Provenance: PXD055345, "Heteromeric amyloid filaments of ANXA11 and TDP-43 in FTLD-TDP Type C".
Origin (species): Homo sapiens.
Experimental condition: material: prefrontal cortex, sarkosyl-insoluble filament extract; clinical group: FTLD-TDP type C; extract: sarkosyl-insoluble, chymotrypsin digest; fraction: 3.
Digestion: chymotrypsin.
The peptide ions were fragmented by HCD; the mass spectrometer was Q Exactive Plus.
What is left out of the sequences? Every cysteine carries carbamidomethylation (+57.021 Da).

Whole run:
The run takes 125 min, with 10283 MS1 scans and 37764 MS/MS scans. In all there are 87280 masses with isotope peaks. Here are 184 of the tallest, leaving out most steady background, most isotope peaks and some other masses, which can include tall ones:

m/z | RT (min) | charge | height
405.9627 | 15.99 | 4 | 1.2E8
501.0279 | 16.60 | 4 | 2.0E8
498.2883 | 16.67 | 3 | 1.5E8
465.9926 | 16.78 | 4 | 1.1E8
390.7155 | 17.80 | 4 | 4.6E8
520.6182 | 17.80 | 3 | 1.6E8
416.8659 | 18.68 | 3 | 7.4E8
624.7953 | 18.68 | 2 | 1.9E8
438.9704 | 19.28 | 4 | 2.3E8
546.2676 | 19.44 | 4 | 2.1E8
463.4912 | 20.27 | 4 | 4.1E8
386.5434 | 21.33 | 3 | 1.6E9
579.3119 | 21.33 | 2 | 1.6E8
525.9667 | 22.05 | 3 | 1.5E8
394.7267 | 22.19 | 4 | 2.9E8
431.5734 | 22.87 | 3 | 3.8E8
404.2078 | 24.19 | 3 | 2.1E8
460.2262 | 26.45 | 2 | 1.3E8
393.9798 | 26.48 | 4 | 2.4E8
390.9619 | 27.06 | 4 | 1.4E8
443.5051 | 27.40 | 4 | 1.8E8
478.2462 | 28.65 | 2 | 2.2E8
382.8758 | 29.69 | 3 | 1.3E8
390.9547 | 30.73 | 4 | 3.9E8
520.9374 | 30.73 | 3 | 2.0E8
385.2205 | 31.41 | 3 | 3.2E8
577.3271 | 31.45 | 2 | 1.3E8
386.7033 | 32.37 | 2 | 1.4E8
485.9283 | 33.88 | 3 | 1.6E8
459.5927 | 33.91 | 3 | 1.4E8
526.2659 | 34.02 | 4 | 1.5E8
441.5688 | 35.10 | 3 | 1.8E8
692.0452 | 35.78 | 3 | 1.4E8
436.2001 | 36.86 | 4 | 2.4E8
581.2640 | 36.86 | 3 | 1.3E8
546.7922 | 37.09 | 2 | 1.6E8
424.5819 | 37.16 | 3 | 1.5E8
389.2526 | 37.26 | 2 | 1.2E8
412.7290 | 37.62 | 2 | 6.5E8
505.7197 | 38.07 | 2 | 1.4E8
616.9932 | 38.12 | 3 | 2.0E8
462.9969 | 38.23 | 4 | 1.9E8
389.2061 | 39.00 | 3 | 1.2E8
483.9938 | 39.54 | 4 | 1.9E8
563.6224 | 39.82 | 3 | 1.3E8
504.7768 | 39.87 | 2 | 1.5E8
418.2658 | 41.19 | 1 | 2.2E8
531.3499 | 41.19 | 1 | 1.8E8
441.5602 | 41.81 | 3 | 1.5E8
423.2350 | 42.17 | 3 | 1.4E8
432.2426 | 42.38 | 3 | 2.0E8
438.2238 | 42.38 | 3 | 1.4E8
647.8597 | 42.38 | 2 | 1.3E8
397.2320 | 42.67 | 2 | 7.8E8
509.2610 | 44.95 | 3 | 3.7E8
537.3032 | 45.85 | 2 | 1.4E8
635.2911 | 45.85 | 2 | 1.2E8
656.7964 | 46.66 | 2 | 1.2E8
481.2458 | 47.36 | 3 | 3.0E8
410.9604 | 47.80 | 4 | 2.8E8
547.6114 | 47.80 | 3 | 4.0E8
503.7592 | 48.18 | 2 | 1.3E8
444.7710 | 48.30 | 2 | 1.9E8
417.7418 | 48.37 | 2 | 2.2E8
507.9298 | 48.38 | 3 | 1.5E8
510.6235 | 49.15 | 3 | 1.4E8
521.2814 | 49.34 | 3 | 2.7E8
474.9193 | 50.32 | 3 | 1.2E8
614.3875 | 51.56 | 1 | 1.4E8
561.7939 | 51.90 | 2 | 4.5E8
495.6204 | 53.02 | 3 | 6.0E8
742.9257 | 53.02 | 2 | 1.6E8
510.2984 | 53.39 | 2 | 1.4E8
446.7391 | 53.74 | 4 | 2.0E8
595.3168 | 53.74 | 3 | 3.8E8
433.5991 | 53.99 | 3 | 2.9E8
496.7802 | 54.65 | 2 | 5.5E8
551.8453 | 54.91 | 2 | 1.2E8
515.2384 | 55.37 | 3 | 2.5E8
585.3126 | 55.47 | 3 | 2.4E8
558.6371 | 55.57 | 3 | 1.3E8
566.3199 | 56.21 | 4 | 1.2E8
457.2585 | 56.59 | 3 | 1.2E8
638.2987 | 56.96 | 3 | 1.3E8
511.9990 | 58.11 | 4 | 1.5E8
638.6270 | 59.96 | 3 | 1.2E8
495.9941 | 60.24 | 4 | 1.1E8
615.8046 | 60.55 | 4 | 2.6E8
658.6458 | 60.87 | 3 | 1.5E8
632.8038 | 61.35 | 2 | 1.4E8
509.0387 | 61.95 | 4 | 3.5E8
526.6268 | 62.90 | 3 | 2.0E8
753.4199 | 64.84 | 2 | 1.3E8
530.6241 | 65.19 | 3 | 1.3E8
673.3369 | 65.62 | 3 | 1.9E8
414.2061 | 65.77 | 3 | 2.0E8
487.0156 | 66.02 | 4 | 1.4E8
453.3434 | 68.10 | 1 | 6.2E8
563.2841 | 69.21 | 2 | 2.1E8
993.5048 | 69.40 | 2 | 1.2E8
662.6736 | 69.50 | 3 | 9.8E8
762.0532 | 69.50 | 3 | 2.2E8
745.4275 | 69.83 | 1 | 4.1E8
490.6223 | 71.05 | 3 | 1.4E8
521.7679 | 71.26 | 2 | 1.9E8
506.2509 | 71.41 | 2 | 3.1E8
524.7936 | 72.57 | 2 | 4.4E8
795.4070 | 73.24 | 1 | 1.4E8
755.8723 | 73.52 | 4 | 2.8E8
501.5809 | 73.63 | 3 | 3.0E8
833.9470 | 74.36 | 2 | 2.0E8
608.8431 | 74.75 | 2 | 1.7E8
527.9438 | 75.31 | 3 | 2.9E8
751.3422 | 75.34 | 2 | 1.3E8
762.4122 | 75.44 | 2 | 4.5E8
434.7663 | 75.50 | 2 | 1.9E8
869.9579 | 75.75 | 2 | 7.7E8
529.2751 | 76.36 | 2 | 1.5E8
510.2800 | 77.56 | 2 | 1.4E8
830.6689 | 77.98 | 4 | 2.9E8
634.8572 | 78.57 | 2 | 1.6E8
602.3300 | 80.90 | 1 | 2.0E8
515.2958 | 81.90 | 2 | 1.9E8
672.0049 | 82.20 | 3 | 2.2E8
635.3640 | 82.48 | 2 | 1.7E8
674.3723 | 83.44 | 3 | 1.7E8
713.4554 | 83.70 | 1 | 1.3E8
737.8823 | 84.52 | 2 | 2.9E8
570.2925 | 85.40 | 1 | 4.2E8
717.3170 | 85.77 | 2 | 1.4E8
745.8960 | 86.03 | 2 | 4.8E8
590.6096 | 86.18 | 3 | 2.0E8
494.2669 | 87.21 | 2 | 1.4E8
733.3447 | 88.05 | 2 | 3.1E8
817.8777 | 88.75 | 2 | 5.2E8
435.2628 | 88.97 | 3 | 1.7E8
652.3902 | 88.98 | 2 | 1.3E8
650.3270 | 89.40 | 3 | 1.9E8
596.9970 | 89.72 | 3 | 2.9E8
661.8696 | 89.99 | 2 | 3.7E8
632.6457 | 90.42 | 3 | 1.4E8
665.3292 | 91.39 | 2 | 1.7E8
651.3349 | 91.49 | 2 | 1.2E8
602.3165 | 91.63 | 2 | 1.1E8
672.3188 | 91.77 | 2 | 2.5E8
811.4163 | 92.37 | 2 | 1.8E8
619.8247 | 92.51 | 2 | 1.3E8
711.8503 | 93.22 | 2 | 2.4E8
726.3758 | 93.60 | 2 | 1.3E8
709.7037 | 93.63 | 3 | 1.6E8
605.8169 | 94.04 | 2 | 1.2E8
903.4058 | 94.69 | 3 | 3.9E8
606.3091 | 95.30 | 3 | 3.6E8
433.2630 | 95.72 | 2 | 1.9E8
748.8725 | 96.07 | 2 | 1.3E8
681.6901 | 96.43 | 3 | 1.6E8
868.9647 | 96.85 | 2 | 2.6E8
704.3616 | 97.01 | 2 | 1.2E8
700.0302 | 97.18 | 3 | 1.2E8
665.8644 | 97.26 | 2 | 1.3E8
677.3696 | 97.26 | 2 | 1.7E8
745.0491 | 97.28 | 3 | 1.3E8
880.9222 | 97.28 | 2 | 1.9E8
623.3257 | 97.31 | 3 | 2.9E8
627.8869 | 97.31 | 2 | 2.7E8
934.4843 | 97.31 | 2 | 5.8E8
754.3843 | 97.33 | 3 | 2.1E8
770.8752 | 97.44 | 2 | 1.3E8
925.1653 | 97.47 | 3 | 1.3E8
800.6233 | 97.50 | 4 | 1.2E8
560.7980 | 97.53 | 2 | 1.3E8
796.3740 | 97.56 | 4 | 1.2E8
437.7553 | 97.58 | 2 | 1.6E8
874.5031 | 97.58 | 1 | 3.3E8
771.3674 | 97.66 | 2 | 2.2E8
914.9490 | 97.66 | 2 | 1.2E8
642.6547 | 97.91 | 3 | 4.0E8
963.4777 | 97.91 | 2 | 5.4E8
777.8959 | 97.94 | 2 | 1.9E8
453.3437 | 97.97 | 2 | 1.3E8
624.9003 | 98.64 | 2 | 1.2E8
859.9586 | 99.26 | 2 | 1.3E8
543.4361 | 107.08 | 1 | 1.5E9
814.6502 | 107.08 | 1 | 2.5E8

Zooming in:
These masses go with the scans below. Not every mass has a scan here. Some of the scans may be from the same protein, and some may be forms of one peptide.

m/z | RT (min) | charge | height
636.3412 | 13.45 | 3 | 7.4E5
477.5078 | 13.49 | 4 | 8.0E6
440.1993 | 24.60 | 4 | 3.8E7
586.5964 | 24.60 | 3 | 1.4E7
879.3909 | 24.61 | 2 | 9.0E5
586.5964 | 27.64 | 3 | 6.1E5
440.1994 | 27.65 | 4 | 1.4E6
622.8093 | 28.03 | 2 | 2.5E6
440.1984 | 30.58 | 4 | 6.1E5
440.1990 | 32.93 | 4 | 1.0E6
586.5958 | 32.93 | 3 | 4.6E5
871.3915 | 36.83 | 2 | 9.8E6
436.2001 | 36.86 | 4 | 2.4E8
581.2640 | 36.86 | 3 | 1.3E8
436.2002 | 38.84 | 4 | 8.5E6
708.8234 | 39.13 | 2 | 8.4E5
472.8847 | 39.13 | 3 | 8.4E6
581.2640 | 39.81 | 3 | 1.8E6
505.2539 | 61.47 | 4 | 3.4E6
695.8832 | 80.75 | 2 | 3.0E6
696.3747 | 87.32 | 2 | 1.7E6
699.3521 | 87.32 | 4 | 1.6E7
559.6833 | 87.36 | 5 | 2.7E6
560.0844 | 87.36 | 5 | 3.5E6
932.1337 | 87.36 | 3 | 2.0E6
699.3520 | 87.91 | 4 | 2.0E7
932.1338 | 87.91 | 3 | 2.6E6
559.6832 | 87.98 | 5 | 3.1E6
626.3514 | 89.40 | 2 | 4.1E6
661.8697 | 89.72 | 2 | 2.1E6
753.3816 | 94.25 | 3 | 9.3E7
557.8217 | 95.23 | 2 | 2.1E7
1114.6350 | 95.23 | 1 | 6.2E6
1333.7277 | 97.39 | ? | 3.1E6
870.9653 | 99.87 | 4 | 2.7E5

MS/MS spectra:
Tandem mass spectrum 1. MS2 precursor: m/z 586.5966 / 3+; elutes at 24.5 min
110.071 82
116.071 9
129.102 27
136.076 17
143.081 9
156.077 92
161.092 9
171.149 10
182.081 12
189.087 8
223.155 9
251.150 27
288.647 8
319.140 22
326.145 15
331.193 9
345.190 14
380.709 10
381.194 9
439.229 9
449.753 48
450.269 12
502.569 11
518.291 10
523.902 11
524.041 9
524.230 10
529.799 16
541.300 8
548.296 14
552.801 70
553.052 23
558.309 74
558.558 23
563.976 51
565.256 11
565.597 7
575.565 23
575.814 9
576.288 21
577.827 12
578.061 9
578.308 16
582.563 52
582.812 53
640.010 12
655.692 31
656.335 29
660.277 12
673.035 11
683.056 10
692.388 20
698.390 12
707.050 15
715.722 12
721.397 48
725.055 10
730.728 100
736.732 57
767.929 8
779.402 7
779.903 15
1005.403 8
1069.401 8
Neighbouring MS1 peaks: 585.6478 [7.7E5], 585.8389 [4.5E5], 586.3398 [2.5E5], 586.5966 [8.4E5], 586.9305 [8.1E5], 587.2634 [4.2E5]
Candidate: STHLHLAEDCM(+15.99)KHY
Reliability: firm, 99%
Alternatives: none
Matched peaks: {"imm H": 110.071, "imm Y": 136.076, "a2": 161.092, "y1": 182.081, "b2": 189.087, "b5 2+": 288.647, "y2": 319.140, "b3": 326.145, "b6 2+": 345.190, "b7 2+": 380.709, "b4": 439.229, "y12 3+": 523.902, "a5": 548.296, "b5": 576.288, "y10 2+": 660.277, "y8-CH4SO": 1005.403, "y8": 1069.401}

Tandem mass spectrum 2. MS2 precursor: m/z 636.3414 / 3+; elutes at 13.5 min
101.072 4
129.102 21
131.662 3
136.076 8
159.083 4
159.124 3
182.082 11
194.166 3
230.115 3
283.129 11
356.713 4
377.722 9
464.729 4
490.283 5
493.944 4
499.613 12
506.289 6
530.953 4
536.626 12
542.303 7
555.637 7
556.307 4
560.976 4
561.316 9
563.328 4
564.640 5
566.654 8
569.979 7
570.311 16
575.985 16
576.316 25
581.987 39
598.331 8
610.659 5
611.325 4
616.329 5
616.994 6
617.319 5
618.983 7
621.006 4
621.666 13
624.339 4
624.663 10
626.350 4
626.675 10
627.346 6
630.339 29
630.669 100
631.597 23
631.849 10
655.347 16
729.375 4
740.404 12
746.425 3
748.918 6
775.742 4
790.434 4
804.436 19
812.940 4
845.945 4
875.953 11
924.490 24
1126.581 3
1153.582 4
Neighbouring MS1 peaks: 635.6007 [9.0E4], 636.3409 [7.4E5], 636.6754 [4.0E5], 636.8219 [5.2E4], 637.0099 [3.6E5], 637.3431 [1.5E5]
Candidate: RSKPERKERISEQTY
Reliability: firm, 99%
Alternatives: none
Matched peaks: {"imm Q": 101.072, "imm Y": 136.076, "y1": 182.082, "y2": 283.129, "b6 2+": 377.722, "b8 2+": 506.289, "b5": 598.331, "prec-H2O 3+": 630.339, "prec-NH3 3+": 630.669, "y10 2+": 655.347, "b12-NH3 2+": 740.404, "b12 2+": 748.918, "b13-NH3 2+": 804.436, "b13 2+": 812.940, "y14 2+": 875.953, "y9": 1153.582}

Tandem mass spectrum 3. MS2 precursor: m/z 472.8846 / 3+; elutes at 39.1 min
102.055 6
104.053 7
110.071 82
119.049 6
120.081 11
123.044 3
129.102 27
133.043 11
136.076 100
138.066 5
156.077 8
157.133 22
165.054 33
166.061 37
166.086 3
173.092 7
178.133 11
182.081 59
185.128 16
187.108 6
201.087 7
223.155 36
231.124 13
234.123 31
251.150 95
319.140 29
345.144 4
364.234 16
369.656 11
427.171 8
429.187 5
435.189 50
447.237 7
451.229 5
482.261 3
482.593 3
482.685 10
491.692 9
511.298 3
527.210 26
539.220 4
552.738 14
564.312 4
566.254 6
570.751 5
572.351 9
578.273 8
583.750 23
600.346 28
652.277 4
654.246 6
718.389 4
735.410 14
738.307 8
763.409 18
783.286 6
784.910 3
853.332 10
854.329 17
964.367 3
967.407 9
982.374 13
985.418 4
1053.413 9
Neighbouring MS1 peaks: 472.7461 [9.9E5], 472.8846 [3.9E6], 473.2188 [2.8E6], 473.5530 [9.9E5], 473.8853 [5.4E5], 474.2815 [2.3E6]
Candidate: LHLAEDCMKHY
Reliability: firm, 99%
Alternatives: none
Matched peaks: {"imm E": 102.055, "imm M": 104.053, "imm H": 110.071, "imm C(cam)": 133.043, "imm Y": 136.076, "internal LA-CO": 157.133, "internal AE-CO": 173.092, "y1": 182.081, "internal LA": 185.128, "internal AE": 201.087, "a2": 223.155, "b2": 251.150, "y2": 319.140, "b3": 364.234, "y5 2+": 369.656, "y6 2+": 427.171, "y10 3+": 435.189, "y3": 447.237, "internal HLAE": 451.229, "y7-H2O 2+": 482.685, "y7 2+": 491.692, "y8 2+": 527.210, "b5": 564.312, "y4": 578.273, "y9 2+": 583.750, "y10 2+": 652.277, "y5": 738.307, "y6": 853.332, "y7-H2O": 964.367, "y7": 982.374, "y8": 1053.413}

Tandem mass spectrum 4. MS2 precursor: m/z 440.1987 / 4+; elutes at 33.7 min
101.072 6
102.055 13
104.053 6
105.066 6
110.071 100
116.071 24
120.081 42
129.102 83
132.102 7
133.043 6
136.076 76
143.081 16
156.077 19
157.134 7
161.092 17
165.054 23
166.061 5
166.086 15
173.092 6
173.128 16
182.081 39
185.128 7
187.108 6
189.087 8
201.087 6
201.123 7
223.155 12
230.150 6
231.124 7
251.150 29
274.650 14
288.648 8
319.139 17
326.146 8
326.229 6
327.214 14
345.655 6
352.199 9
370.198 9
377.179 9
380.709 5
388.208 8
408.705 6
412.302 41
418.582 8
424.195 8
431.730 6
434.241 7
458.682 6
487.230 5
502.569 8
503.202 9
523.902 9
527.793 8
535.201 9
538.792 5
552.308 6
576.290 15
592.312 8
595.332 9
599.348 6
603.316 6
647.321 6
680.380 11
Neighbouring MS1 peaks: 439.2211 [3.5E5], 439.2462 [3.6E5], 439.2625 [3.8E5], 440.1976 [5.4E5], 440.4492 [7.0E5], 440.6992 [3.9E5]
The same neutral mass as scan 1, at another charge, but 9 min later. Shared peaks include scan 1's b2, b3, b5, b5 2+, b7 2+, y1, y2 and y12 3+.
Candidate: STHLHLAEDCM(+15.99)KHY
Reliability: firm, 99%
Alternatives: none
Matched peaks: {"imm E": 102.055, "imm M": 104.053, "imm H": 110.071, "imm C(cam)": 133.043, "imm Y": 136.076, "a2": 161.092, "y1": 182.081, "b2": 189.087, "b5 2+": 288.648, "y2": 319.139, "b3": 326.146, "internal THL": 352.199, "b7 2+": 380.709, "internal HLH": 388.208, "y12 3+": 523.902, "y8 2+": 535.201, "b5": 576.290}

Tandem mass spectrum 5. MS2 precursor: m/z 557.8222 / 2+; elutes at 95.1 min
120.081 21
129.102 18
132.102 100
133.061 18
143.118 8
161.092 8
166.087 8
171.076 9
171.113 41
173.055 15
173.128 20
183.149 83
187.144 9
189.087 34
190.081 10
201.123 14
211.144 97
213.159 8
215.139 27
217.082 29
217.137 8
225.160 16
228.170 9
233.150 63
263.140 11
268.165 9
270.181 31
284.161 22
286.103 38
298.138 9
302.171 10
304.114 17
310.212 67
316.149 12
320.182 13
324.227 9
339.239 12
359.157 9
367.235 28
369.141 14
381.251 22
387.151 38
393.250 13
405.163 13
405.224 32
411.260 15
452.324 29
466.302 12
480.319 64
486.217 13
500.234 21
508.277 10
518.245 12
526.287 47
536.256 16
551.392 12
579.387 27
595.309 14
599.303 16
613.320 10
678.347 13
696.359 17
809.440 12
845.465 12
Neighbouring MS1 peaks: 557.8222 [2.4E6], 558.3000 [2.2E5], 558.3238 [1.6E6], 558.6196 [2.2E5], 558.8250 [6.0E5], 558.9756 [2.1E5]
Candidate: LGVPIVTDSTL
Reliability: firm, 99%
Alternatives: none
Matched peaks: {"y1": 132.102, "a2": 143.118, "b2": 171.113, "y2-H2O": 215.139, "y2": 233.150, "b3": 270.181, "internal TDS-H2O": 286.103, "internal VTD-H2O": 298.138, "y3-H2O": 302.171, "internal TDS": 304.114, "internal VPI": 310.212, "internal VTD": 316.149, "y3": 320.182, "a4": 339.239, "b4": 367.235, "internal TDST": 405.163, "internal PIVT": 411.260, "a5": 452.324, "b5": 480.319, "y5-H2O": 518.245, "internal PIVTD": 526.287, "y5": 536.256, "a6": 551.392, "b6": 579.387, "internal PIVTDS": 613.320, "y8": 845.465}

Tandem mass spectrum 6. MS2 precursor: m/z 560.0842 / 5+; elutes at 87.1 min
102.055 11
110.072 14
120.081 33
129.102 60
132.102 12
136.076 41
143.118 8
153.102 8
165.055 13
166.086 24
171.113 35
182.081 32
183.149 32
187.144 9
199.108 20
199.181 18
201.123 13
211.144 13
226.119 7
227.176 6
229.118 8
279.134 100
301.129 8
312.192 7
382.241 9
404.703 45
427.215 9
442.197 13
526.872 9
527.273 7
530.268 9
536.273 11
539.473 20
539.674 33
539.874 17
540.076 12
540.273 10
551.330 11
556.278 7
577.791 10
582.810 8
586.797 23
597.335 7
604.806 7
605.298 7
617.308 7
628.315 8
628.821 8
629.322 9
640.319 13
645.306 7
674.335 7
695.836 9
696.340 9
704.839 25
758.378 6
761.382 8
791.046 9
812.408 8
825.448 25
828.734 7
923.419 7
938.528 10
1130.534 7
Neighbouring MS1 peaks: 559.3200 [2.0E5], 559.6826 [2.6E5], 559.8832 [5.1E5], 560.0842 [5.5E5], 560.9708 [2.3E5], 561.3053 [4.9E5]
Candidate: TPIIKDIM(+15.99)EDTIEDKLDTKHYPY with an M+2 precursor
Reliability: firm, 99%
Alternatives: none
Matched peaks: {"imm E": 102.055, "imm H": 110.072, "imm Y": 136.076, "a2": 171.113, "y1": 182.081, "internal PI-CO": 183.149, "b2": 199.108, "internal II-CO": 199.181, "internal DI-CO": 201.123, "internal PI": 211.144, "internal II": 227.176, "internal DI": 229.118, "y2": 279.134, "internal HY": 301.129, "b3": 312.192, "b7-H2O 2+": 382.241, "y6 2+": 404.703, "y10 3+": 427.215, "y3": 442.197, "internal TKHY": 530.268, "y22 5+": 539.473, "y22 5+ M+1": 539.674, "y22 5+ M+2": 539.874, "y22 5+ M+3": 540.076, "prec-NH3 5+": 556.278, "b10-H2O 2+": 577.791, "y9 2+": 582.810, "b10 2+": 586.797, "b11-H2O 2+": 628.315, "b11-H2O 2+ M+1": 628.821, "b11-H2O 2+ M+2": 629.322, "y10 2+": 640.319, "y11-H2O 2+": 695.836, "y11-H2O 2+ M+1": 696.340, "y11 2+": 704.839, "b13 2+": 758.378, "y12 2+": 761.382, "y7": 923.419}

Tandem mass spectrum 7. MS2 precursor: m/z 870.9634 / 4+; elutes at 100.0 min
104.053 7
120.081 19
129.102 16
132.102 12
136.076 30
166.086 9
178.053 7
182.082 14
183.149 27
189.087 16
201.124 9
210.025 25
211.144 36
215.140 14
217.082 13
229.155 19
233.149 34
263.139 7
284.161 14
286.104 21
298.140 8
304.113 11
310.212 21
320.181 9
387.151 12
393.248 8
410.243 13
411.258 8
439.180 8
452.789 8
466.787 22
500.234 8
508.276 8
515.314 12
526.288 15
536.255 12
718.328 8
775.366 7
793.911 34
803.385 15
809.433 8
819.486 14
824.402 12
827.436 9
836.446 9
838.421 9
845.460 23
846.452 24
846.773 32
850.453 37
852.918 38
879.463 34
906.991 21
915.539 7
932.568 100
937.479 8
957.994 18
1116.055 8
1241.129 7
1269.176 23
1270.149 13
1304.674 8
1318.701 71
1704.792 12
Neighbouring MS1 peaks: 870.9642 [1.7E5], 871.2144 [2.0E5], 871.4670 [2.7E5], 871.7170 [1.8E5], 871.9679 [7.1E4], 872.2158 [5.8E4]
Relative to scan 5, this peptide measures about 2366.19 Da heavier. Recurring here: that scan's y1, y2, y3, y5 and y8.
Candidate: KLIQHAQIPPEDSEIITNMAHLGVPIVTDSTL
Reliability: good, 90%
Alternatives: none
Matched peaks: {"imm M": 104.053, "y1": 132.102, "internal IP-CO": 183.149, "internal ST": 189.087, "internal VT": 201.124, "internal IP": 211.144, "y2-H2O": 215.140, "internal SE": 217.082, "y2": 233.149, "internal TDS-H2O": 286.104, "internal TDS": 304.113, "internal VPI": 310.212, "y3": 320.181, "b7 2+": 410.243, "internal PIVT": 411.258, "internal PPED": 439.180, "b8 2+": 466.787, "b9 2+": 515.314, "internal PIVTD": 526.288, "y5": 536.255, "b14 2+": 793.911, "b7": 819.486, "b22 3+": 827.436, "y8": 845.460, "b23 3+": 846.452, "b15 2+": 850.453, "b24 3+": 879.463, "b16 2+": 906.991, "b8-NH3": 915.539, "b8": 932.568, "b24 2+": 1318.701}

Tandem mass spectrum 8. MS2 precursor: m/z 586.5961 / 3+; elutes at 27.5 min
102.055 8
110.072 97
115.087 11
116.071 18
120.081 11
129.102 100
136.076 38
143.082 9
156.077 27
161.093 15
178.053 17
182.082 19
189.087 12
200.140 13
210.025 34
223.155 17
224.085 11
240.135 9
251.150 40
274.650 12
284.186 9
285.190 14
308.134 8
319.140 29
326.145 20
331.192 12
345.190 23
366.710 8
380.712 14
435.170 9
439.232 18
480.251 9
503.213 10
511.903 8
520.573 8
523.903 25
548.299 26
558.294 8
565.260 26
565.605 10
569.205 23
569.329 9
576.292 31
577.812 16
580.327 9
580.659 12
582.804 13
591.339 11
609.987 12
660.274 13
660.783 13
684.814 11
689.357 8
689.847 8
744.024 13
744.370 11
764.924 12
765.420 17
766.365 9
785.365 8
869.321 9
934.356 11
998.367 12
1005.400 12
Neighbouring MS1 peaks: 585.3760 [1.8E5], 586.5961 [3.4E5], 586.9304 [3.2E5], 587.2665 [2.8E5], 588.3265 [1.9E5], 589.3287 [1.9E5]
The same neutral mass as scan 4, at another charge, but 6 min earlier. Recurring here: scan 4's b2, b3, b5, b7 2+, y1, y2 and y12 3+.
Candidate: STHLHLAEDCM(+15.99)KHY
Reliability: firm, 99%
Alternatives: none
Matched peaks: {"imm E": 102.055, "imm H": 110.072, "imm Y": 136.076, "a2": 161.093, "y1": 182.082, "b2": 189.087, "b3-H2O": 308.134, "y2": 319.140, "b3": 326.145, "b6 2+": 345.190, "b7 2+": 380.712, "y6 2+": 435.170, "b4": 439.232, "y12 3+": 523.903, "prec-CH4SO 3+": 565.260, "b5": 576.292, "y10 2+": 660.274, "y12 2+": 785.365, "y6": 869.321, "y7": 998.367}

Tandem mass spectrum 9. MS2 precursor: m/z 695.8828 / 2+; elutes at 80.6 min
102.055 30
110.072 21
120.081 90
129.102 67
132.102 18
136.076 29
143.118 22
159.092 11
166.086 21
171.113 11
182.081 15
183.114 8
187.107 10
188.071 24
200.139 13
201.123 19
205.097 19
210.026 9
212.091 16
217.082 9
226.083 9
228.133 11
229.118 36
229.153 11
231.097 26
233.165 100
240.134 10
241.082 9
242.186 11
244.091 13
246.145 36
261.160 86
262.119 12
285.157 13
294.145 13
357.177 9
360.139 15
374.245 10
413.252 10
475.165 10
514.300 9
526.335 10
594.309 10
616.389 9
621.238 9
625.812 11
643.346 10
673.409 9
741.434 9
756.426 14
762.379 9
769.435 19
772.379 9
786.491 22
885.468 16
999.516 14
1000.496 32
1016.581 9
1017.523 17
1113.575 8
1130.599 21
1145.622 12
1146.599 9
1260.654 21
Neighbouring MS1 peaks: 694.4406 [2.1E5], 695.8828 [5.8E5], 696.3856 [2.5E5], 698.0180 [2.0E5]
Candidate: IFLKNGITEENL
Reliability: firm, 99%
Alternatives: none
Matched peaks: {"imm E": 102.055, "imm F": 120.081, "y1": 132.102, "internal GI-CO": 143.118, "internal GI": 171.113, "internal EN-H2O": 226.083, "y2-H2O": 228.133, "y2-NH3": 229.118, "internal TE": 231.097, "a2": 233.165, "internal LK": 242.186, "internal EN": 244.091, "y2": 246.145, "b2": 261.160, "internal NGI": 285.157, "y3-H2O": 357.177, "internal TEE": 360.139, "b3": 374.245, "internal LKNG": 413.252, "b5": 616.389, "b6": 673.409, "b7": 786.491, "y9-H2O": 999.516, "y9-NH3": 1000.496, "b9": 1016.581, "y9": 1017.523, "y10-NH3": 1113.575, "y10": 1130.599, "b10": 1145.622, "y11-NH3": 1260.654}

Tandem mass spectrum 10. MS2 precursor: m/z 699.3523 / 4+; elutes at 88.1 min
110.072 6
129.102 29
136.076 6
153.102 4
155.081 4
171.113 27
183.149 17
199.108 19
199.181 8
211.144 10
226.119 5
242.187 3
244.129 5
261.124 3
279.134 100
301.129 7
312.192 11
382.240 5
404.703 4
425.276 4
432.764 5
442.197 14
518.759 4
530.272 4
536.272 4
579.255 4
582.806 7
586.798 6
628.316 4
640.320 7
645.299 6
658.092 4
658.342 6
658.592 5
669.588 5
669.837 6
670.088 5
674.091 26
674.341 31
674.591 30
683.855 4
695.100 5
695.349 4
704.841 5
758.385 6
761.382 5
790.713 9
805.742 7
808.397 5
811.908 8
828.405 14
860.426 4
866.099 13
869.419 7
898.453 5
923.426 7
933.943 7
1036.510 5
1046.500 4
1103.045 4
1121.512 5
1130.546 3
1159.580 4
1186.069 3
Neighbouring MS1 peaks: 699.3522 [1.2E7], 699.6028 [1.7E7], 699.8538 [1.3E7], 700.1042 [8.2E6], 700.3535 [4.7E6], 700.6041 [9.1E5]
Candidate: TPIIKDIM(+15.99)EDTIEDKLDTKHYPY
Reliability: firm, 99%
Alternatives: none
Matched peaks: {"imm H": 110.072, "imm Y": 136.076, "a2": 171.113, "internal PI-CO": 183.149, "b2": 199.108, "internal PI": 211.144, "internal IK": 242.187, "internal KD": 244.129, "y2-H2O": 261.124, "y2": 279.134, "internal HY": 301.129, "b3": 312.192, "b7-H2O 2+": 382.240, "y6 2+": 404.703, "b4": 425.276, "y3": 442.197, "y8 2+": 518.759, "internal TKHY": 530.272, "y4": 579.255, "y9 2+": 582.806, "b10 2+": 586.798, "b11-H2O 2+": 628.316, "y10 2+": 640.320, "y22 4+": 674.091, "y22 4+ M+1": 674.341, "y22 4+ M+2": 674.591, "prec-NH3 4+": 695.100, "prec-NH3 4+ M+1": 695.349, "y11 2+": 704.841, "b13 2+": 758.385, "y12 2+": 761.382, "y19 3+": 790.713, "y6": 808.397, "y13 2+": 811.908, "y20 3+": 828.405, "y21 3+": 866.099, "y14 2+": 869.419, "y22 3+": 898.453, "y7": 923.426, "y15 2+": 933.943, "y8": 1036.510, "y18 2+": 1121.512}

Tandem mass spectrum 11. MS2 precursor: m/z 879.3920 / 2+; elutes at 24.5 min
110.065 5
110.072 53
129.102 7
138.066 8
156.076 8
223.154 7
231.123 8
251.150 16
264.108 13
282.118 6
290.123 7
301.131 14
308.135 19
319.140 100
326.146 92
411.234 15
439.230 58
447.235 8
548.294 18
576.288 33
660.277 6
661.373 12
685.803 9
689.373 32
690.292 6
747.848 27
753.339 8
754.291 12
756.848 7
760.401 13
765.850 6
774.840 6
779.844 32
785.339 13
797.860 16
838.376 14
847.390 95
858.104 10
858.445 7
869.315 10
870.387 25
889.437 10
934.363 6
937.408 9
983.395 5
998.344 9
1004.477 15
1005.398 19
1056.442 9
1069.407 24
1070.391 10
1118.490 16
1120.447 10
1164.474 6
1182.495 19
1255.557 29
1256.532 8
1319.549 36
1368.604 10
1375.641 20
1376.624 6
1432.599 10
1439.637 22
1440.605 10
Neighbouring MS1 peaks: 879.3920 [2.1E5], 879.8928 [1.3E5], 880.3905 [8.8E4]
The same neutral mass as scan 1, at another charge and at about the same time. Recurring here: that scan's b3, b4, b5, y2, y8 and y10 2+.
Candidate: STHLHLAEDCM(+15.99)KHY
Reliability: firm, 99%
Alternatives: none
Matched peaks: {"imm H": 110.072, "internal HL-CO": 223.154, "internal HL": 251.150, "y2-H2O": 301.131, "b3-H2O": 308.135, "y2": 319.140, "b3": 326.146, "a4": 411.234, "b4": 439.230, "y3": 447.235, "a5": 548.294, "b5": 576.288, "y10 2+": 660.277, "a6": 661.373, "b6": 689.373, "b7": 760.401, "b13-H2O 2+": 779.844, "prec-CH4SO 2+": 847.390, "prec-H2O 2+": 870.387, "b9": 1004.477, "y8": 1069.407, "y9-CH4SO": 1118.490, "y9-H2O": 1164.474, "y9": 1182.495, "y10-CH4SO": 1255.557, "y10": 1319.549, "b12-CH4SO": 1375.641, "b12": 1439.637}

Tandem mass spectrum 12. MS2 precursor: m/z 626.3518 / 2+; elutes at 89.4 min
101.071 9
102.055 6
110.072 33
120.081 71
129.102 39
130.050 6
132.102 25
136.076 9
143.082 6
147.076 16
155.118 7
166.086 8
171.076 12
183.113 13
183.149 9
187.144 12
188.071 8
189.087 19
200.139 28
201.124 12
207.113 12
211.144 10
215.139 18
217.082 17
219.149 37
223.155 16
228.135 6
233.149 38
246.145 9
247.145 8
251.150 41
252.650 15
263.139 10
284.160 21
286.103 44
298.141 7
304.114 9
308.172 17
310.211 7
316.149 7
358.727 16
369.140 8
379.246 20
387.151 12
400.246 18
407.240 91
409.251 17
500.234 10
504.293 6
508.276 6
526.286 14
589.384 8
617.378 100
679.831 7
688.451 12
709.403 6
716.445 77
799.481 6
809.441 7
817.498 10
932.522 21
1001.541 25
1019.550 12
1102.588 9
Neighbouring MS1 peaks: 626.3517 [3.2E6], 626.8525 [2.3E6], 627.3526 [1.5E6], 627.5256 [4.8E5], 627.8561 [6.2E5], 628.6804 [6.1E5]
Against scan 5, the neutral mass is about 137.06 Da heavier. Shared peaks include that scan's y1 and y2. Shifted by that mass: scan 5's b2 to 308.172 (b3 here), b3 to 407.240 (b4 here), b4 to 504.293 (b5 here), b5 to 617.378 (b6 here), b6 to 716.445 (b7 here).
Candidate: HLGVPIVTDSTL
Reliability: firm, 99%
Alternatives: none
Matched peaks: {"imm H": 110.072, "y1": 132.102, "internal ST-H2O": 171.076, "internal VT-H2O": 183.113, "internal PI-CO": 183.149, "internal ST": 189.087, "internal VT": 201.124, "internal PI": 211.144, "y2-H2O": 215.139, "internal TD": 217.082, "a2": 223.155, "y2": 233.149, "b2": 251.150, "internal TDS-H2O": 286.103, "internal VTD-H2O": 298.141, "internal TDS": 304.114, "b3": 308.172, "internal VPI": 310.211, "internal VTD": 316.149, "b7 2+": 358.727, "a4": 379.246, "b8-H2O 2+": 400.246, "b4": 407.240, "b8 2+": 409.251, "b5": 504.293, "internal PIVTD": 526.286, "a6": 589.384, "b6": 617.378, "a7": 688.451, "b7": 716.445, "b8-H2O": 799.481, "b8": 817.498, "b9": 932.522, "b10": 1019.550, "b11-H2O": 1102.588}

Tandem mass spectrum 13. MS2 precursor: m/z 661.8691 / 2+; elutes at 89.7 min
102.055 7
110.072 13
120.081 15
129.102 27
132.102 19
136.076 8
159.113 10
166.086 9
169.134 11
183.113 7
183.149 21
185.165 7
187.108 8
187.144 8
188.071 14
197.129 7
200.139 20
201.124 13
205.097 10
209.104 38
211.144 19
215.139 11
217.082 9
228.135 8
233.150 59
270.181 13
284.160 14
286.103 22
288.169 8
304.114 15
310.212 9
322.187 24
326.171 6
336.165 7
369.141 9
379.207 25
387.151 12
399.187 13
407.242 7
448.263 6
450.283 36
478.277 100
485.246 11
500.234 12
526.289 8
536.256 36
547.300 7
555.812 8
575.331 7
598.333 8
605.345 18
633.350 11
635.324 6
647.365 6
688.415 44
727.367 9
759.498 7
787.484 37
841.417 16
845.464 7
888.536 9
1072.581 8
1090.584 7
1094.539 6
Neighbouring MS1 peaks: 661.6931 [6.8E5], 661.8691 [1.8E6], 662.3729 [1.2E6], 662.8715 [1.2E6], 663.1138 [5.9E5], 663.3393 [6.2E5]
Compared with scan 12, this peptide measures about 71.03 Da heavier. The peaks in common include that scan's y1 and y2. Moved by the same mass: scan 12's b2 to 322.187 (b3 here), b3 to 379.207 (b4 here), b4 to 478.277 (b5 here), b5 to 575.331 (b6 here), b6 to 688.415 (b7 here).
Candidate: AHLGVPIVTDSTL
Reliability: firm, 99%
Alternatives: none
Matched peaks: {"imm H": 110.072, "y1": 132.102, "internal VP-CO": 169.134, "internal VT-H2O": 183.113, "internal PI-CO": 183.149, "internal VP": 197.129, "internal VT": 201.124, "b2": 209.104, "internal PI": 211.144, "y2-H2O": 215.139, "internal TD": 217.082, "y2": 233.150, "internal LGV": 270.181, "internal TDS-H2O": 286.103, "b6 2+": 288.169, "internal TDS": 304.114, "internal VPI": 310.212, "b3": 322.187, "b4": 379.207, "internal HLGV": 407.242, "a5": 450.283, "b5": 478.277, "internal PIVTD": 526.289, "y5": 536.256, "b6": 575.331, "y6": 635.324, "b7": 688.415, "b8": 787.484, "y8": 845.464, "b9": 888.536, "b11-H2O": 1072.581, "b11": 1090.584}

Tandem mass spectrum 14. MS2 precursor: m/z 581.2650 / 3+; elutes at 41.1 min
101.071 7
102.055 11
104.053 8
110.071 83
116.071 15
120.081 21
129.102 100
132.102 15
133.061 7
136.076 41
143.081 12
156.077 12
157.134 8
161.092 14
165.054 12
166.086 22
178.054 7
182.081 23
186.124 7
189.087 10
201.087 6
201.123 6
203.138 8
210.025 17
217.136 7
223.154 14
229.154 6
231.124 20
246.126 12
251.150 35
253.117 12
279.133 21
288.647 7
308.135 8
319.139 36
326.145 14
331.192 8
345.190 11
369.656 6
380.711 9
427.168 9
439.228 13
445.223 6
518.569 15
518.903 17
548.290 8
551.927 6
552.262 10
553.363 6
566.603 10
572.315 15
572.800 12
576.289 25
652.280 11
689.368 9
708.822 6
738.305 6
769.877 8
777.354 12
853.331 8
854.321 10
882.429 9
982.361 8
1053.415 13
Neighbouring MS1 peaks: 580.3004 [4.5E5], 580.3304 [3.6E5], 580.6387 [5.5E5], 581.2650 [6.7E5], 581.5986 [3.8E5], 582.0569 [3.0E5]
Compared with scan 4, the neutral mass is about 15.99 Da lighter. Shared peaks include scan 4's b2, b3, b5, b5 2+, b7 2+, y1 and y2. Moved by the same mass, divided by the ion's charge: scan 4's y12 3+ to 518.569.
Candidate: STHLHLAEDCMKHY
Reliability: firm, 99%
Alternatives: none
Matched peaks: {"imm E": 102.055, "imm M": 104.053, "imm H": 110.071, "imm Y": 136.076, "a2": 161.092, "y1": 182.081, "b2": 189.087, "internal AE": 201.087, "internal HL-CO": 223.154, "internal HL": 251.150, "b5 2+": 288.647, "b3-H2O": 308.135, "y2": 319.139, "b3": 326.145, "b6 2+": 345.190, "y5 2+": 369.656, "b7 2+": 380.711, "y6 2+": 427.168, "b4": 439.228, "y12 3+": 518.569, "y12 3+ M+1": 518.903, "a5": 548.290, "b5": 576.289, "y10 2+": 652.280, "b6": 689.368, "y11 2+": 708.822, "y5": 738.305, "y12 2+": 777.354, "y6": 853.331, "y8": 1053.415}

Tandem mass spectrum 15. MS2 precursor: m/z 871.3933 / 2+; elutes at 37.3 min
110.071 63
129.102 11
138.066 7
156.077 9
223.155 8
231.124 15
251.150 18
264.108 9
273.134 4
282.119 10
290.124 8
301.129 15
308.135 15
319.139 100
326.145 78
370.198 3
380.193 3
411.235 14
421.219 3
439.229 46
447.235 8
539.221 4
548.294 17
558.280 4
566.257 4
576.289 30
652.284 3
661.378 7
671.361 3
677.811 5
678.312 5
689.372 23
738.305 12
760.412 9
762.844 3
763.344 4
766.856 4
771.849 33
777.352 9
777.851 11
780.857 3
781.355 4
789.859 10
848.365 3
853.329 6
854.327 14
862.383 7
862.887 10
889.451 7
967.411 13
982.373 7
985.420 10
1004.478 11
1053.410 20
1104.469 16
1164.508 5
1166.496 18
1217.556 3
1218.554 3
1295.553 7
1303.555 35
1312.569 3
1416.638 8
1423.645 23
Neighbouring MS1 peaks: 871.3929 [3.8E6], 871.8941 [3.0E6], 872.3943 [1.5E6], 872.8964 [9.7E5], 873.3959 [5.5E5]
The same neutral mass as scan 14, in a different charge state, but 4 min earlier. Shared peaks include scan 14's b5, b6, y2, y5, y6, y8, y10 2+ and y12 2+.
Candidate: STHLHLAEDCMKHY
Reliability: firm, 99%
Alternatives: none
Matched peaks: {"imm H": 110.071, "internal HL-CO": 223.155, "internal HL": 251.150, "y2-H2O": 301.129, "b3-H2O": 308.135, "y2": 319.139, "b3": 326.145, "a4": 411.235, "b4-H2O": 421.219, "b4": 439.229, "y3": 447.235, "a5": 548.294, "b5-H2O": 558.280, "b5": 576.289, "y10 2+": 652.284, "a6": 661.378, "b6-H2O": 671.361, "b6": 689.372, "y5": 738.305, "b7": 760.412, "b13-H2O 2+": 771.849, "y12 2+": 777.352, "y12 2+ M+1": 777.851, "b13 2+": 780.857, "b13 2+ M+1": 781.355, "y6": 853.329, "prec-H2O 2+": 862.383, "prec-H2O 2+ M+1": 862.887, "b8": 889.451, "y7": 982.373, "b9": 1004.478, "y8": 1053.410, "b10": 1164.508, "y9": 1166.496, "b11": 1295.553, "y10": 1303.555, "y11": 1416.638, "b12": 1423.645}

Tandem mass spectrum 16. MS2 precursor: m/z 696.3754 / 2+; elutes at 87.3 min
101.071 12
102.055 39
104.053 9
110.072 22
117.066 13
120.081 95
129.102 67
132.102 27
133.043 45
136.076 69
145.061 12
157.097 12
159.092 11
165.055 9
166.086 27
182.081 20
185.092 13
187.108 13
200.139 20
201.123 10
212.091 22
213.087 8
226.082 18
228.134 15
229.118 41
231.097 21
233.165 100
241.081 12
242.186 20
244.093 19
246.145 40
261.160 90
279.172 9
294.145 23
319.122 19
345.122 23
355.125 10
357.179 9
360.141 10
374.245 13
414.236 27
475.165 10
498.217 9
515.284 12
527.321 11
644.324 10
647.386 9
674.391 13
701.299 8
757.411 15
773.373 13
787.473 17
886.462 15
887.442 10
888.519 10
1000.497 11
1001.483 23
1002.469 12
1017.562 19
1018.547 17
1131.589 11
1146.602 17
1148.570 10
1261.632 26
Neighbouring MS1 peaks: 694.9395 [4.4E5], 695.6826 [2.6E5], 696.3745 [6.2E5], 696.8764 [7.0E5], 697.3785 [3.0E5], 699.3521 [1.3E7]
Against scan 9, the neutral mass is about 0.99 Da heavier. Recurring here: that scan's b2, b3, y1 and y2. Moved by the same mass: scan 9's b6 to 674.391, b7 to 787.473, b9 to 1017.562, b10 to 1146.602, y10 to 1131.589.
Candidate: IFLKN(+0.98)GITEENL
Reliability: good, 95%
Alternatives: none
Matched peaks: {"imm E": 102.055, "imm F": 120.081, "y1": 132.102, "internal TE-H2O": 213.087, "internal EN-H2O": 226.082, "y2-H2O": 228.134, "y2-NH3": 229.118, "internal TE": 231.097, "a2": 233.165, "internal LK": 242.186, "internal EN": 244.093, "y2": 246.145, "b2": 261.160, "y3-H2O": 357.179, "internal TEE": 360.141, "b3": 374.245, "internal LKN(+0.98)G": 414.236, "b6": 674.391, "b7": 787.473, "b8": 888.519, "y9-H2O": 1000.497, "y9-NH3": 1001.483, "b9": 1017.562, "y10": 1131.589, "b10": 1146.602, "y11-NH3": 1261.632}

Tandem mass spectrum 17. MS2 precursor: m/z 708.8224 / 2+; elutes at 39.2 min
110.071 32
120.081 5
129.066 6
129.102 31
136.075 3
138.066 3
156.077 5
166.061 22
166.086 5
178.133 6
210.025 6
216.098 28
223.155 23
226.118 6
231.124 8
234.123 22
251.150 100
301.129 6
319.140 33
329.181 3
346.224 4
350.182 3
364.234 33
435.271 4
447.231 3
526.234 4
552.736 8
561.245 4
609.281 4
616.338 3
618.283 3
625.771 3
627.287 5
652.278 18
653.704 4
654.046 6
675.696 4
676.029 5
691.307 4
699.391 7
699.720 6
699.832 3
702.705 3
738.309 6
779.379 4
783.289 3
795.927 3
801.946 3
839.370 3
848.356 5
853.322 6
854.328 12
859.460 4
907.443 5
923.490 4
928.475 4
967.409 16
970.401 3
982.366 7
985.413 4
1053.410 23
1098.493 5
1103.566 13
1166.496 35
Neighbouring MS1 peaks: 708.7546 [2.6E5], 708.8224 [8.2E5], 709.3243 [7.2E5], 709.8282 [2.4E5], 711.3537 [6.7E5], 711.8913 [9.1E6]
Same neutral mass as scan 3, in a different charge state and at about the same time. Shared peaks include scan 3's b3, y2, y3, y5, y6, y7, y8 and y10 2+.
Candidate: LHLAEDCMKHY
Reliability: firm, 99%
Alternatives: none
Matched peaks: {"imm H": 110.071, "imm Y": 136.075, "a2": 223.155, "b2": 251.150, "y2-H2O": 301.129, "y2": 319.140, "b3-H2O": 346.224, "b3": 364.234, "b4": 435.271, "y3": 447.231, "y4-NH3": 561.245, "b10-H2O 2+": 609.281, "b10 2+": 618.283, "y10 2+": 652.278, "y5": 738.309, "b7": 839.370, "y6": 853.322, "b8": 970.401, "y7": 982.366, "y8": 1053.410, "b9": 1098.493, "y9": 1166.496}

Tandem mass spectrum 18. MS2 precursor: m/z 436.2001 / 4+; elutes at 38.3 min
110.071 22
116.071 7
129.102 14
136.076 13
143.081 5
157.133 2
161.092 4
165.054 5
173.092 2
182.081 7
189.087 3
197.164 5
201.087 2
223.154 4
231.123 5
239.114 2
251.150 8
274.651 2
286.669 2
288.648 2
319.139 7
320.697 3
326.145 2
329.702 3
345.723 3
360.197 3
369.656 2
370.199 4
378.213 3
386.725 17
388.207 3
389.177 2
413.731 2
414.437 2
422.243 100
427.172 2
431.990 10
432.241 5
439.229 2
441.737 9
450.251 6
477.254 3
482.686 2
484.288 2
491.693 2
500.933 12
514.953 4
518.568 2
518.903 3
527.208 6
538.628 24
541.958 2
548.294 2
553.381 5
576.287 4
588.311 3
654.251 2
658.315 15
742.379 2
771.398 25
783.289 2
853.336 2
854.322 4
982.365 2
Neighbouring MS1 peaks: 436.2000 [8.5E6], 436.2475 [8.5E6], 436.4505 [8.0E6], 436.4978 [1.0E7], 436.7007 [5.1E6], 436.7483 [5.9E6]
Same neutral mass as scan 15, at another charge. Shared peaks include that scan's b3, b4, b5, y2, y6 and y7.
Candidate: STHLHLAEDCMKHY
Reliability: firm, 99%
Alternatives: none
Matched peaks: {"imm H": 110.071, "imm Y": 136.076, "a2": 161.092, "y1": 182.081, "b2": 189.087, "b5 2+": 288.648, "y2": 319.139, "b3": 326.145, "y5 2+": 369.656, "internal HLH": 388.207, "y12 4+": 389.177, "y6 2+": 427.172, "b4": 439.229, "y7-H2O 2+": 482.686, "y7 2+": 491.693, "y12 3+": 518.568, "y12 3+ M+1": 518.903, "y8 2+": 527.208, "a5": 548.294, "b5": 576.287, "y6": 853.336, "y7": 982.365}

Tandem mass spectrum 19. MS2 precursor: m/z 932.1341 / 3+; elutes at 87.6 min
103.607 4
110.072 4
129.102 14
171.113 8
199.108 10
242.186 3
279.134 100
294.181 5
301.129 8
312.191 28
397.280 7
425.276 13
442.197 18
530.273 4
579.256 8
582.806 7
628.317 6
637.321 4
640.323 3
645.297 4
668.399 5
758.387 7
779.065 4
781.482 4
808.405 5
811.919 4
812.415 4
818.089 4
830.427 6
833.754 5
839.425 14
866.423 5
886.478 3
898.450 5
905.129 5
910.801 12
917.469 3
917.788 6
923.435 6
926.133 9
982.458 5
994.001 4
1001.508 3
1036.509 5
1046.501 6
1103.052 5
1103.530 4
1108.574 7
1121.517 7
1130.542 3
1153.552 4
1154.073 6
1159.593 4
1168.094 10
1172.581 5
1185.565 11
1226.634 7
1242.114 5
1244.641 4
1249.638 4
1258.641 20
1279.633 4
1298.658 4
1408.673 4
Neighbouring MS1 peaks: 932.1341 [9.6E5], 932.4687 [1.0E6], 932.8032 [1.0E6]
Same neutral mass as scan 10, at another charge and at about the same time. Recurring here: that scan's y4, y6, y7, y8, y9 2+, y10 2+, y18 2+ and y22 3+.
Candidate: TPIIKDIM(+15.99)EDTIEDKLDTKHYPY
Reliability: firm, 99%
Alternatives: none
Matched peaks: {"imm H": 110.072, "a2": 171.113, "b2": 199.108, "internal IK": 242.186, "y2": 279.134, "b3-H2O": 294.181, "internal HY": 301.129, "b3": 312.191, "a4": 397.280, "b4": 425.276, "y3": 442.197, "internal TKHY": 530.273, "y4": 579.256, "y9 2+": 582.806, "b11-H2O 2+": 628.317, "b11 2+": 637.321, "y10 2+": 640.323, "b6": 668.399, "b13 2+": 758.387, "b7": 781.482, "y6": 808.405, "y22 3+": 898.450, "prec-CH4SO 3+": 910.801, "y7": 923.435, "prec-H2O 3+": 926.133, "b17 2+": 994.001, "y8": 1036.509, "b19 2+": 1108.574, "y18 2+": 1121.517, "b20-H2O 2+": 1168.094, "b10": 1172.581, "y19 2+": 1185.565, "y20 2+": 1242.114, "b21-H2O 2+": 1249.638, "b21 2+": 1258.641, "y10": 1279.633, "y21 2+": 1298.658, "y11": 1408.673}

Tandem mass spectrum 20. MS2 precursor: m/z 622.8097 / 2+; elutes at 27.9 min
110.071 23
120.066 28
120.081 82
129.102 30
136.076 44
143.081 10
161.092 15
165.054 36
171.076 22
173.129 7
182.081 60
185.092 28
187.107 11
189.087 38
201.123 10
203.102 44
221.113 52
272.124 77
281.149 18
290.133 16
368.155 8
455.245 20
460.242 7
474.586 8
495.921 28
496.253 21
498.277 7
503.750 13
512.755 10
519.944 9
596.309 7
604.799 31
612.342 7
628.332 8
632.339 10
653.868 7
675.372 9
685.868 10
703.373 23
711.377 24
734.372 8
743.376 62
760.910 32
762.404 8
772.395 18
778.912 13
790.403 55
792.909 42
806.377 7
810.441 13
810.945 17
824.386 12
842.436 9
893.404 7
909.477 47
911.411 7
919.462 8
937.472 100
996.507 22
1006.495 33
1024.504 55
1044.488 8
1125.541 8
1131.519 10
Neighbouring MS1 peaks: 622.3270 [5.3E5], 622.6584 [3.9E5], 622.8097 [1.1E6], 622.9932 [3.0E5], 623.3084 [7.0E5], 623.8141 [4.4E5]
Candidate: ISTRSSASFSTT
Reliability: firm, 99%
Alternatives: none
Matched peaks: {"y1": 120.066, "imm F": 120.081, "a2": 173.129, "b2": 201.123, "y2-H2O": 203.102, "y2": 221.113, "y3-H2O": 290.133, "b10-H2O 2+": 503.750, "b10 2+": 512.755, "b6": 632.339, "b7": 703.373, "b8-H2O": 772.395, "b8": 790.403, "a9": 909.477, "b9-H2O": 919.462, "b9": 937.472, "a10": 996.507, "b10-H2O": 1006.495, "b10": 1024.504, "y10": 1044.488, "b11": 1125.541, "y11": 1131.519}

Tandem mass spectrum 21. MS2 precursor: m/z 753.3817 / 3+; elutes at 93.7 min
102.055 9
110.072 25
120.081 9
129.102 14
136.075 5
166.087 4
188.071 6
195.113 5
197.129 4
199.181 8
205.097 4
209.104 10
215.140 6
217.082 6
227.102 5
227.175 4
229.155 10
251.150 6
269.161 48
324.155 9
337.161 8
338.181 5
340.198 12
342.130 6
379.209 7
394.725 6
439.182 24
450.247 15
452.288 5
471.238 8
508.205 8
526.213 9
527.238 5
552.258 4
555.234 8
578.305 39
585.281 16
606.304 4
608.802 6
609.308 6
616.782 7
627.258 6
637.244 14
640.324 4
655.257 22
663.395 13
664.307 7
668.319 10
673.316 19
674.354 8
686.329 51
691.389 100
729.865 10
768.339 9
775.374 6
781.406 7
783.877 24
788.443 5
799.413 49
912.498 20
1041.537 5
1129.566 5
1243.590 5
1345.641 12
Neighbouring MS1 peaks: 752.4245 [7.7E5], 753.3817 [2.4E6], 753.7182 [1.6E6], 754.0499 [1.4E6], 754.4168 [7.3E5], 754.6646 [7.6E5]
Candidate: IQHAQIPPEDSEIITNMAHL with an M+1 precursor
Reliability: firm, 99%
Alternatives: none
Matched peaks: {"imm E": 102.055, "imm H": 110.072, "internal PP": 195.113, "internal IT-H2O": 197.129, "internal II-CO": 199.181, "internal HA": 209.104, "internal IT": 215.140, "internal SE": 217.082, "internal PE": 227.102, "internal II": 227.175, "y2-H2O": 251.150, "y2": 269.161, "internal PPE": 324.155, "internal QHA": 337.161, "y3": 340.198, "internal PED": 342.130, "b3": 379.209, "b7 2+": 394.725, "internal PPED": 439.182, "b4": 450.247, "y4": 471.238, "internal PPEDS": 526.213, "b5": 578.305, "y5": 585.281, "b11 2+": 608.802, "b11 2+ M+1": 609.308, "internal PPEDSE": 655.257, "a6": 663.395, "y6-H2O": 668.319, "y6": 686.329, "b6": 691.389, "b13 2+": 729.865, "y7-H2O": 781.406, "y14 2+": 783.877, "b7": 788.443, "y7": 799.413, "y8": 912.498, "y9": 1041.537, "b10": 1129.566, "y11": 1243.590, "b12": 1345.641}

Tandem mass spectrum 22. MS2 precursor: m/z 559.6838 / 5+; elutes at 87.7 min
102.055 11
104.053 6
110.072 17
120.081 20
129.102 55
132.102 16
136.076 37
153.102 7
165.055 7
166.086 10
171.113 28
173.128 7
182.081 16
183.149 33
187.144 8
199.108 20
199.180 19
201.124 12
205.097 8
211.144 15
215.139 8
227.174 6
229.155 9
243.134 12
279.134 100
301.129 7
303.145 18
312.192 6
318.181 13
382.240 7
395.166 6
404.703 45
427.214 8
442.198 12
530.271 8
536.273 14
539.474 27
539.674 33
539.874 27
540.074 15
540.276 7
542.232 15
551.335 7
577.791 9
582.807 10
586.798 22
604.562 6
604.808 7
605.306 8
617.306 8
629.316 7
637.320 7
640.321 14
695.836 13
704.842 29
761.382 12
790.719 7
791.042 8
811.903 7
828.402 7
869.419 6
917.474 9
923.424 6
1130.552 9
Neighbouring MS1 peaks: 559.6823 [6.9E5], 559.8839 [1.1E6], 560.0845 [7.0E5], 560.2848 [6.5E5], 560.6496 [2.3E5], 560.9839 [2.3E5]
The same neutral mass as scan 19, in a different charge state and at about the same time. Recurring here: that scan's b2, b3, b11 2+, y2, y3, y7, y9 2+ and y10 2+.
Candidate: TPIIKDIM(+15.99)EDTIEDKLDTKHYPY
Reliability: firm, 99%
Alternatives: none
Matched peaks: {"imm E": 102.055, "imm M": 104.053, "imm H": 110.072, "imm Y": 136.076, "a2": 171.113, "y1": 182.081, "internal PI-CO": 183.149, "internal TI-CO": 187.144, "b2": 199.108, "internal II-CO": 199.180, "internal PI": 211.144, "internal TI": 215.139, "internal II": 227.174, "internal IE": 243.134, "y2": 279.134, "internal HY": 301.129, "b3": 312.192, "b7-H2O 2+": 382.240, "y6 2+": 404.703, "y10 3+": 427.214, "y3": 442.198, "internal TKHY": 530.271, "y22 5+": 539.474, "y22 5+ M+1": 539.674, "y22 5+ M+2": 539.874, "y22 5+ M+3": 540.074, "b10-H2O 2+": 577.791, "y9 2+": 582.807, "b10 2+": 586.798, "b11 2+": 637.320, "y10 2+": 640.321, "y11-H2O 2+": 695.836, "y11 2+": 704.842, "y12 2+": 761.382, "y19 3+": 790.719, "y13 2+": 811.903, "y20 3+": 828.402, "y14 2+": 869.419, "y7": 923.424}

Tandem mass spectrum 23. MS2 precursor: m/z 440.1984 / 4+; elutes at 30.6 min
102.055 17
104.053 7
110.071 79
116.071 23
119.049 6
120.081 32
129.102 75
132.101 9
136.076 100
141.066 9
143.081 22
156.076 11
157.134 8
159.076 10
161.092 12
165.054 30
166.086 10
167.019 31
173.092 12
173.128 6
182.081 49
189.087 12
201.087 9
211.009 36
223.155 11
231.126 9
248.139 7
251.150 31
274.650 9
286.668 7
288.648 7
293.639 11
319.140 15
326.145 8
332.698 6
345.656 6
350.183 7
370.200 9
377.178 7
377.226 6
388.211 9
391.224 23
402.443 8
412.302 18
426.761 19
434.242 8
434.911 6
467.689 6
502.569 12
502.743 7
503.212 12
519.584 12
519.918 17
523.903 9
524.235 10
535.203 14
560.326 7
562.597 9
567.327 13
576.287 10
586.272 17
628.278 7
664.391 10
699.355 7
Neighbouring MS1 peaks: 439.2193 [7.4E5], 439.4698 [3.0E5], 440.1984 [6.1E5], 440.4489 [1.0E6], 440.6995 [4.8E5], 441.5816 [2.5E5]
The same precursor as scan 4, but 3 min earlier. Shared peaks include that scan's b2, b3, b5, b5 2+, y1, y2, y8 2+ and y12 3+.
Candidate: STHLHLAEDCM(+15.99)KHY
Reliability: firm, 99%
Alternatives: none
Matched peaks: {"imm E": 102.055, "imm M": 104.053, "imm H": 110.071, "imm Y": 136.076, "a2": 161.092, "y1": 182.081, "b2": 189.087, "b5 2+": 288.648, "y2": 319.140, "b3": 326.145, "internal HLH": 388.211, "b9 2+": 502.743, "y12 3+": 523.903, "y12 3+ M+1": 524.235, "y8 2+": 535.203, "b5": 576.287}

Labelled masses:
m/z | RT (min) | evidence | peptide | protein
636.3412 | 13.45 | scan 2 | RSKPERKERISEQTY | STXBP1
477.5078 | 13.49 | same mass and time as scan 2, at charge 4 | RSKPERKERISEQTY | STXBP1
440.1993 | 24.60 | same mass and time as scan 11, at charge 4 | STHLHLAEDCM(+15.99)KHY | STXBP1
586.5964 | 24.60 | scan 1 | STHLHLAEDCM(+15.99)KHY | STXBP1
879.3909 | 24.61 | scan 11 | STHLHLAEDCM(+15.99)KHY | STXBP1
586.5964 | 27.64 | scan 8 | STHLHLAEDCM(+15.99)KHY | STXBP1
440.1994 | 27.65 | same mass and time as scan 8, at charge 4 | STHLHLAEDCM(+15.99)KHY | STXBP1
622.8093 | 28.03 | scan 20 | ISTRSSASFSTT | STXBP1
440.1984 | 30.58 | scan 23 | STHLHLAEDCM(+15.99)KHY | STXBP1
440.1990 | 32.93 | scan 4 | STHLHLAEDCM(+15.99)KHY | STXBP1
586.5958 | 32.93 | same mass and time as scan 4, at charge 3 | STHLHLAEDCM(+15.99)KHY | STXBP1
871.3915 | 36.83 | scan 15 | STHLHLAEDCMKHY | STXBP1
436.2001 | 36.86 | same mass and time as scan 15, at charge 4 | STHLHLAEDCMKHY | STXBP1
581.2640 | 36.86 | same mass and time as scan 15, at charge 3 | STHLHLAEDCMKHY | STXBP1
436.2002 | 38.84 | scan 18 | STHLHLAEDCMKHY | STXBP1
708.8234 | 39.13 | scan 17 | LHLAEDCMKHY | STXBP1
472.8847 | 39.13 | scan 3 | LHLAEDCMKHY | STXBP1
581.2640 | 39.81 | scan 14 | STHLHLAEDCMKHY | STXBP1
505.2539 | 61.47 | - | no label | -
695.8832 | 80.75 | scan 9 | IFLKNGITEENL | STXBP1
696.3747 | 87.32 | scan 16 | IFLKN(+0.98)GITEENL | STXBP1
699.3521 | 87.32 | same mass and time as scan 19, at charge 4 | TPIIKDIM(+15.99)EDTIEDKLDTKHYPY | STXBP1
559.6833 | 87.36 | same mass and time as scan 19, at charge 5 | TPIIKDIM(+15.99)EDTIEDKLDTKHYPY | STXBP1
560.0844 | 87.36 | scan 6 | TPIIKDIM(+15.99)EDTIEDKLDTKHYPY with an M+2 precursor | STXBP1
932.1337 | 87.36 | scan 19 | TPIIKDIM(+15.99)EDTIEDKLDTKHYPY | STXBP1
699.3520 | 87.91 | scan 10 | TPIIKDIM(+15.99)EDTIEDKLDTKHYPY | STXBP1
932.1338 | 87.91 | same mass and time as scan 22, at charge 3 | TPIIKDIM(+15.99)EDTIEDKLDTKHYPY | STXBP1
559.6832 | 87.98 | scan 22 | TPIIKDIM(+15.99)EDTIEDKLDTKHYPY | STXBP1
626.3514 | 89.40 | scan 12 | HLGVPIVTDSTL | STXBP1
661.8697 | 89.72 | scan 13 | AHLGVPIVTDSTL | STXBP1
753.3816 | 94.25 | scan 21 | IQHAQIPPEDSEIITNMAHL with an M+1 precursor | STXBP1
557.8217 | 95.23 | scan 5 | LGVPIVTDSTL | STXBP1
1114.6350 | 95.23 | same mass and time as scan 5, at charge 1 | LGVPIVTDSTL | STXBP1
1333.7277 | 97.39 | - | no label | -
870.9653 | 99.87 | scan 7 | KLIQHAQIPPEDSEIITNMAHLGVPIVTDSTL | STXBP1

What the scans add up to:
- Scans 1, 2, 3, 4, 5, 6, 7, 8, 9, 10, 11, 12, 13, 14, 15, 16, 17, 18, 19, 20, 21, 22 and 23: 11 peptides of Syntaxin-binding protein 1 (STXBP1, P61764). These scans cover residues 345-358, 412-423, 425-456, 459-473 and 479-513 of its 594 residues.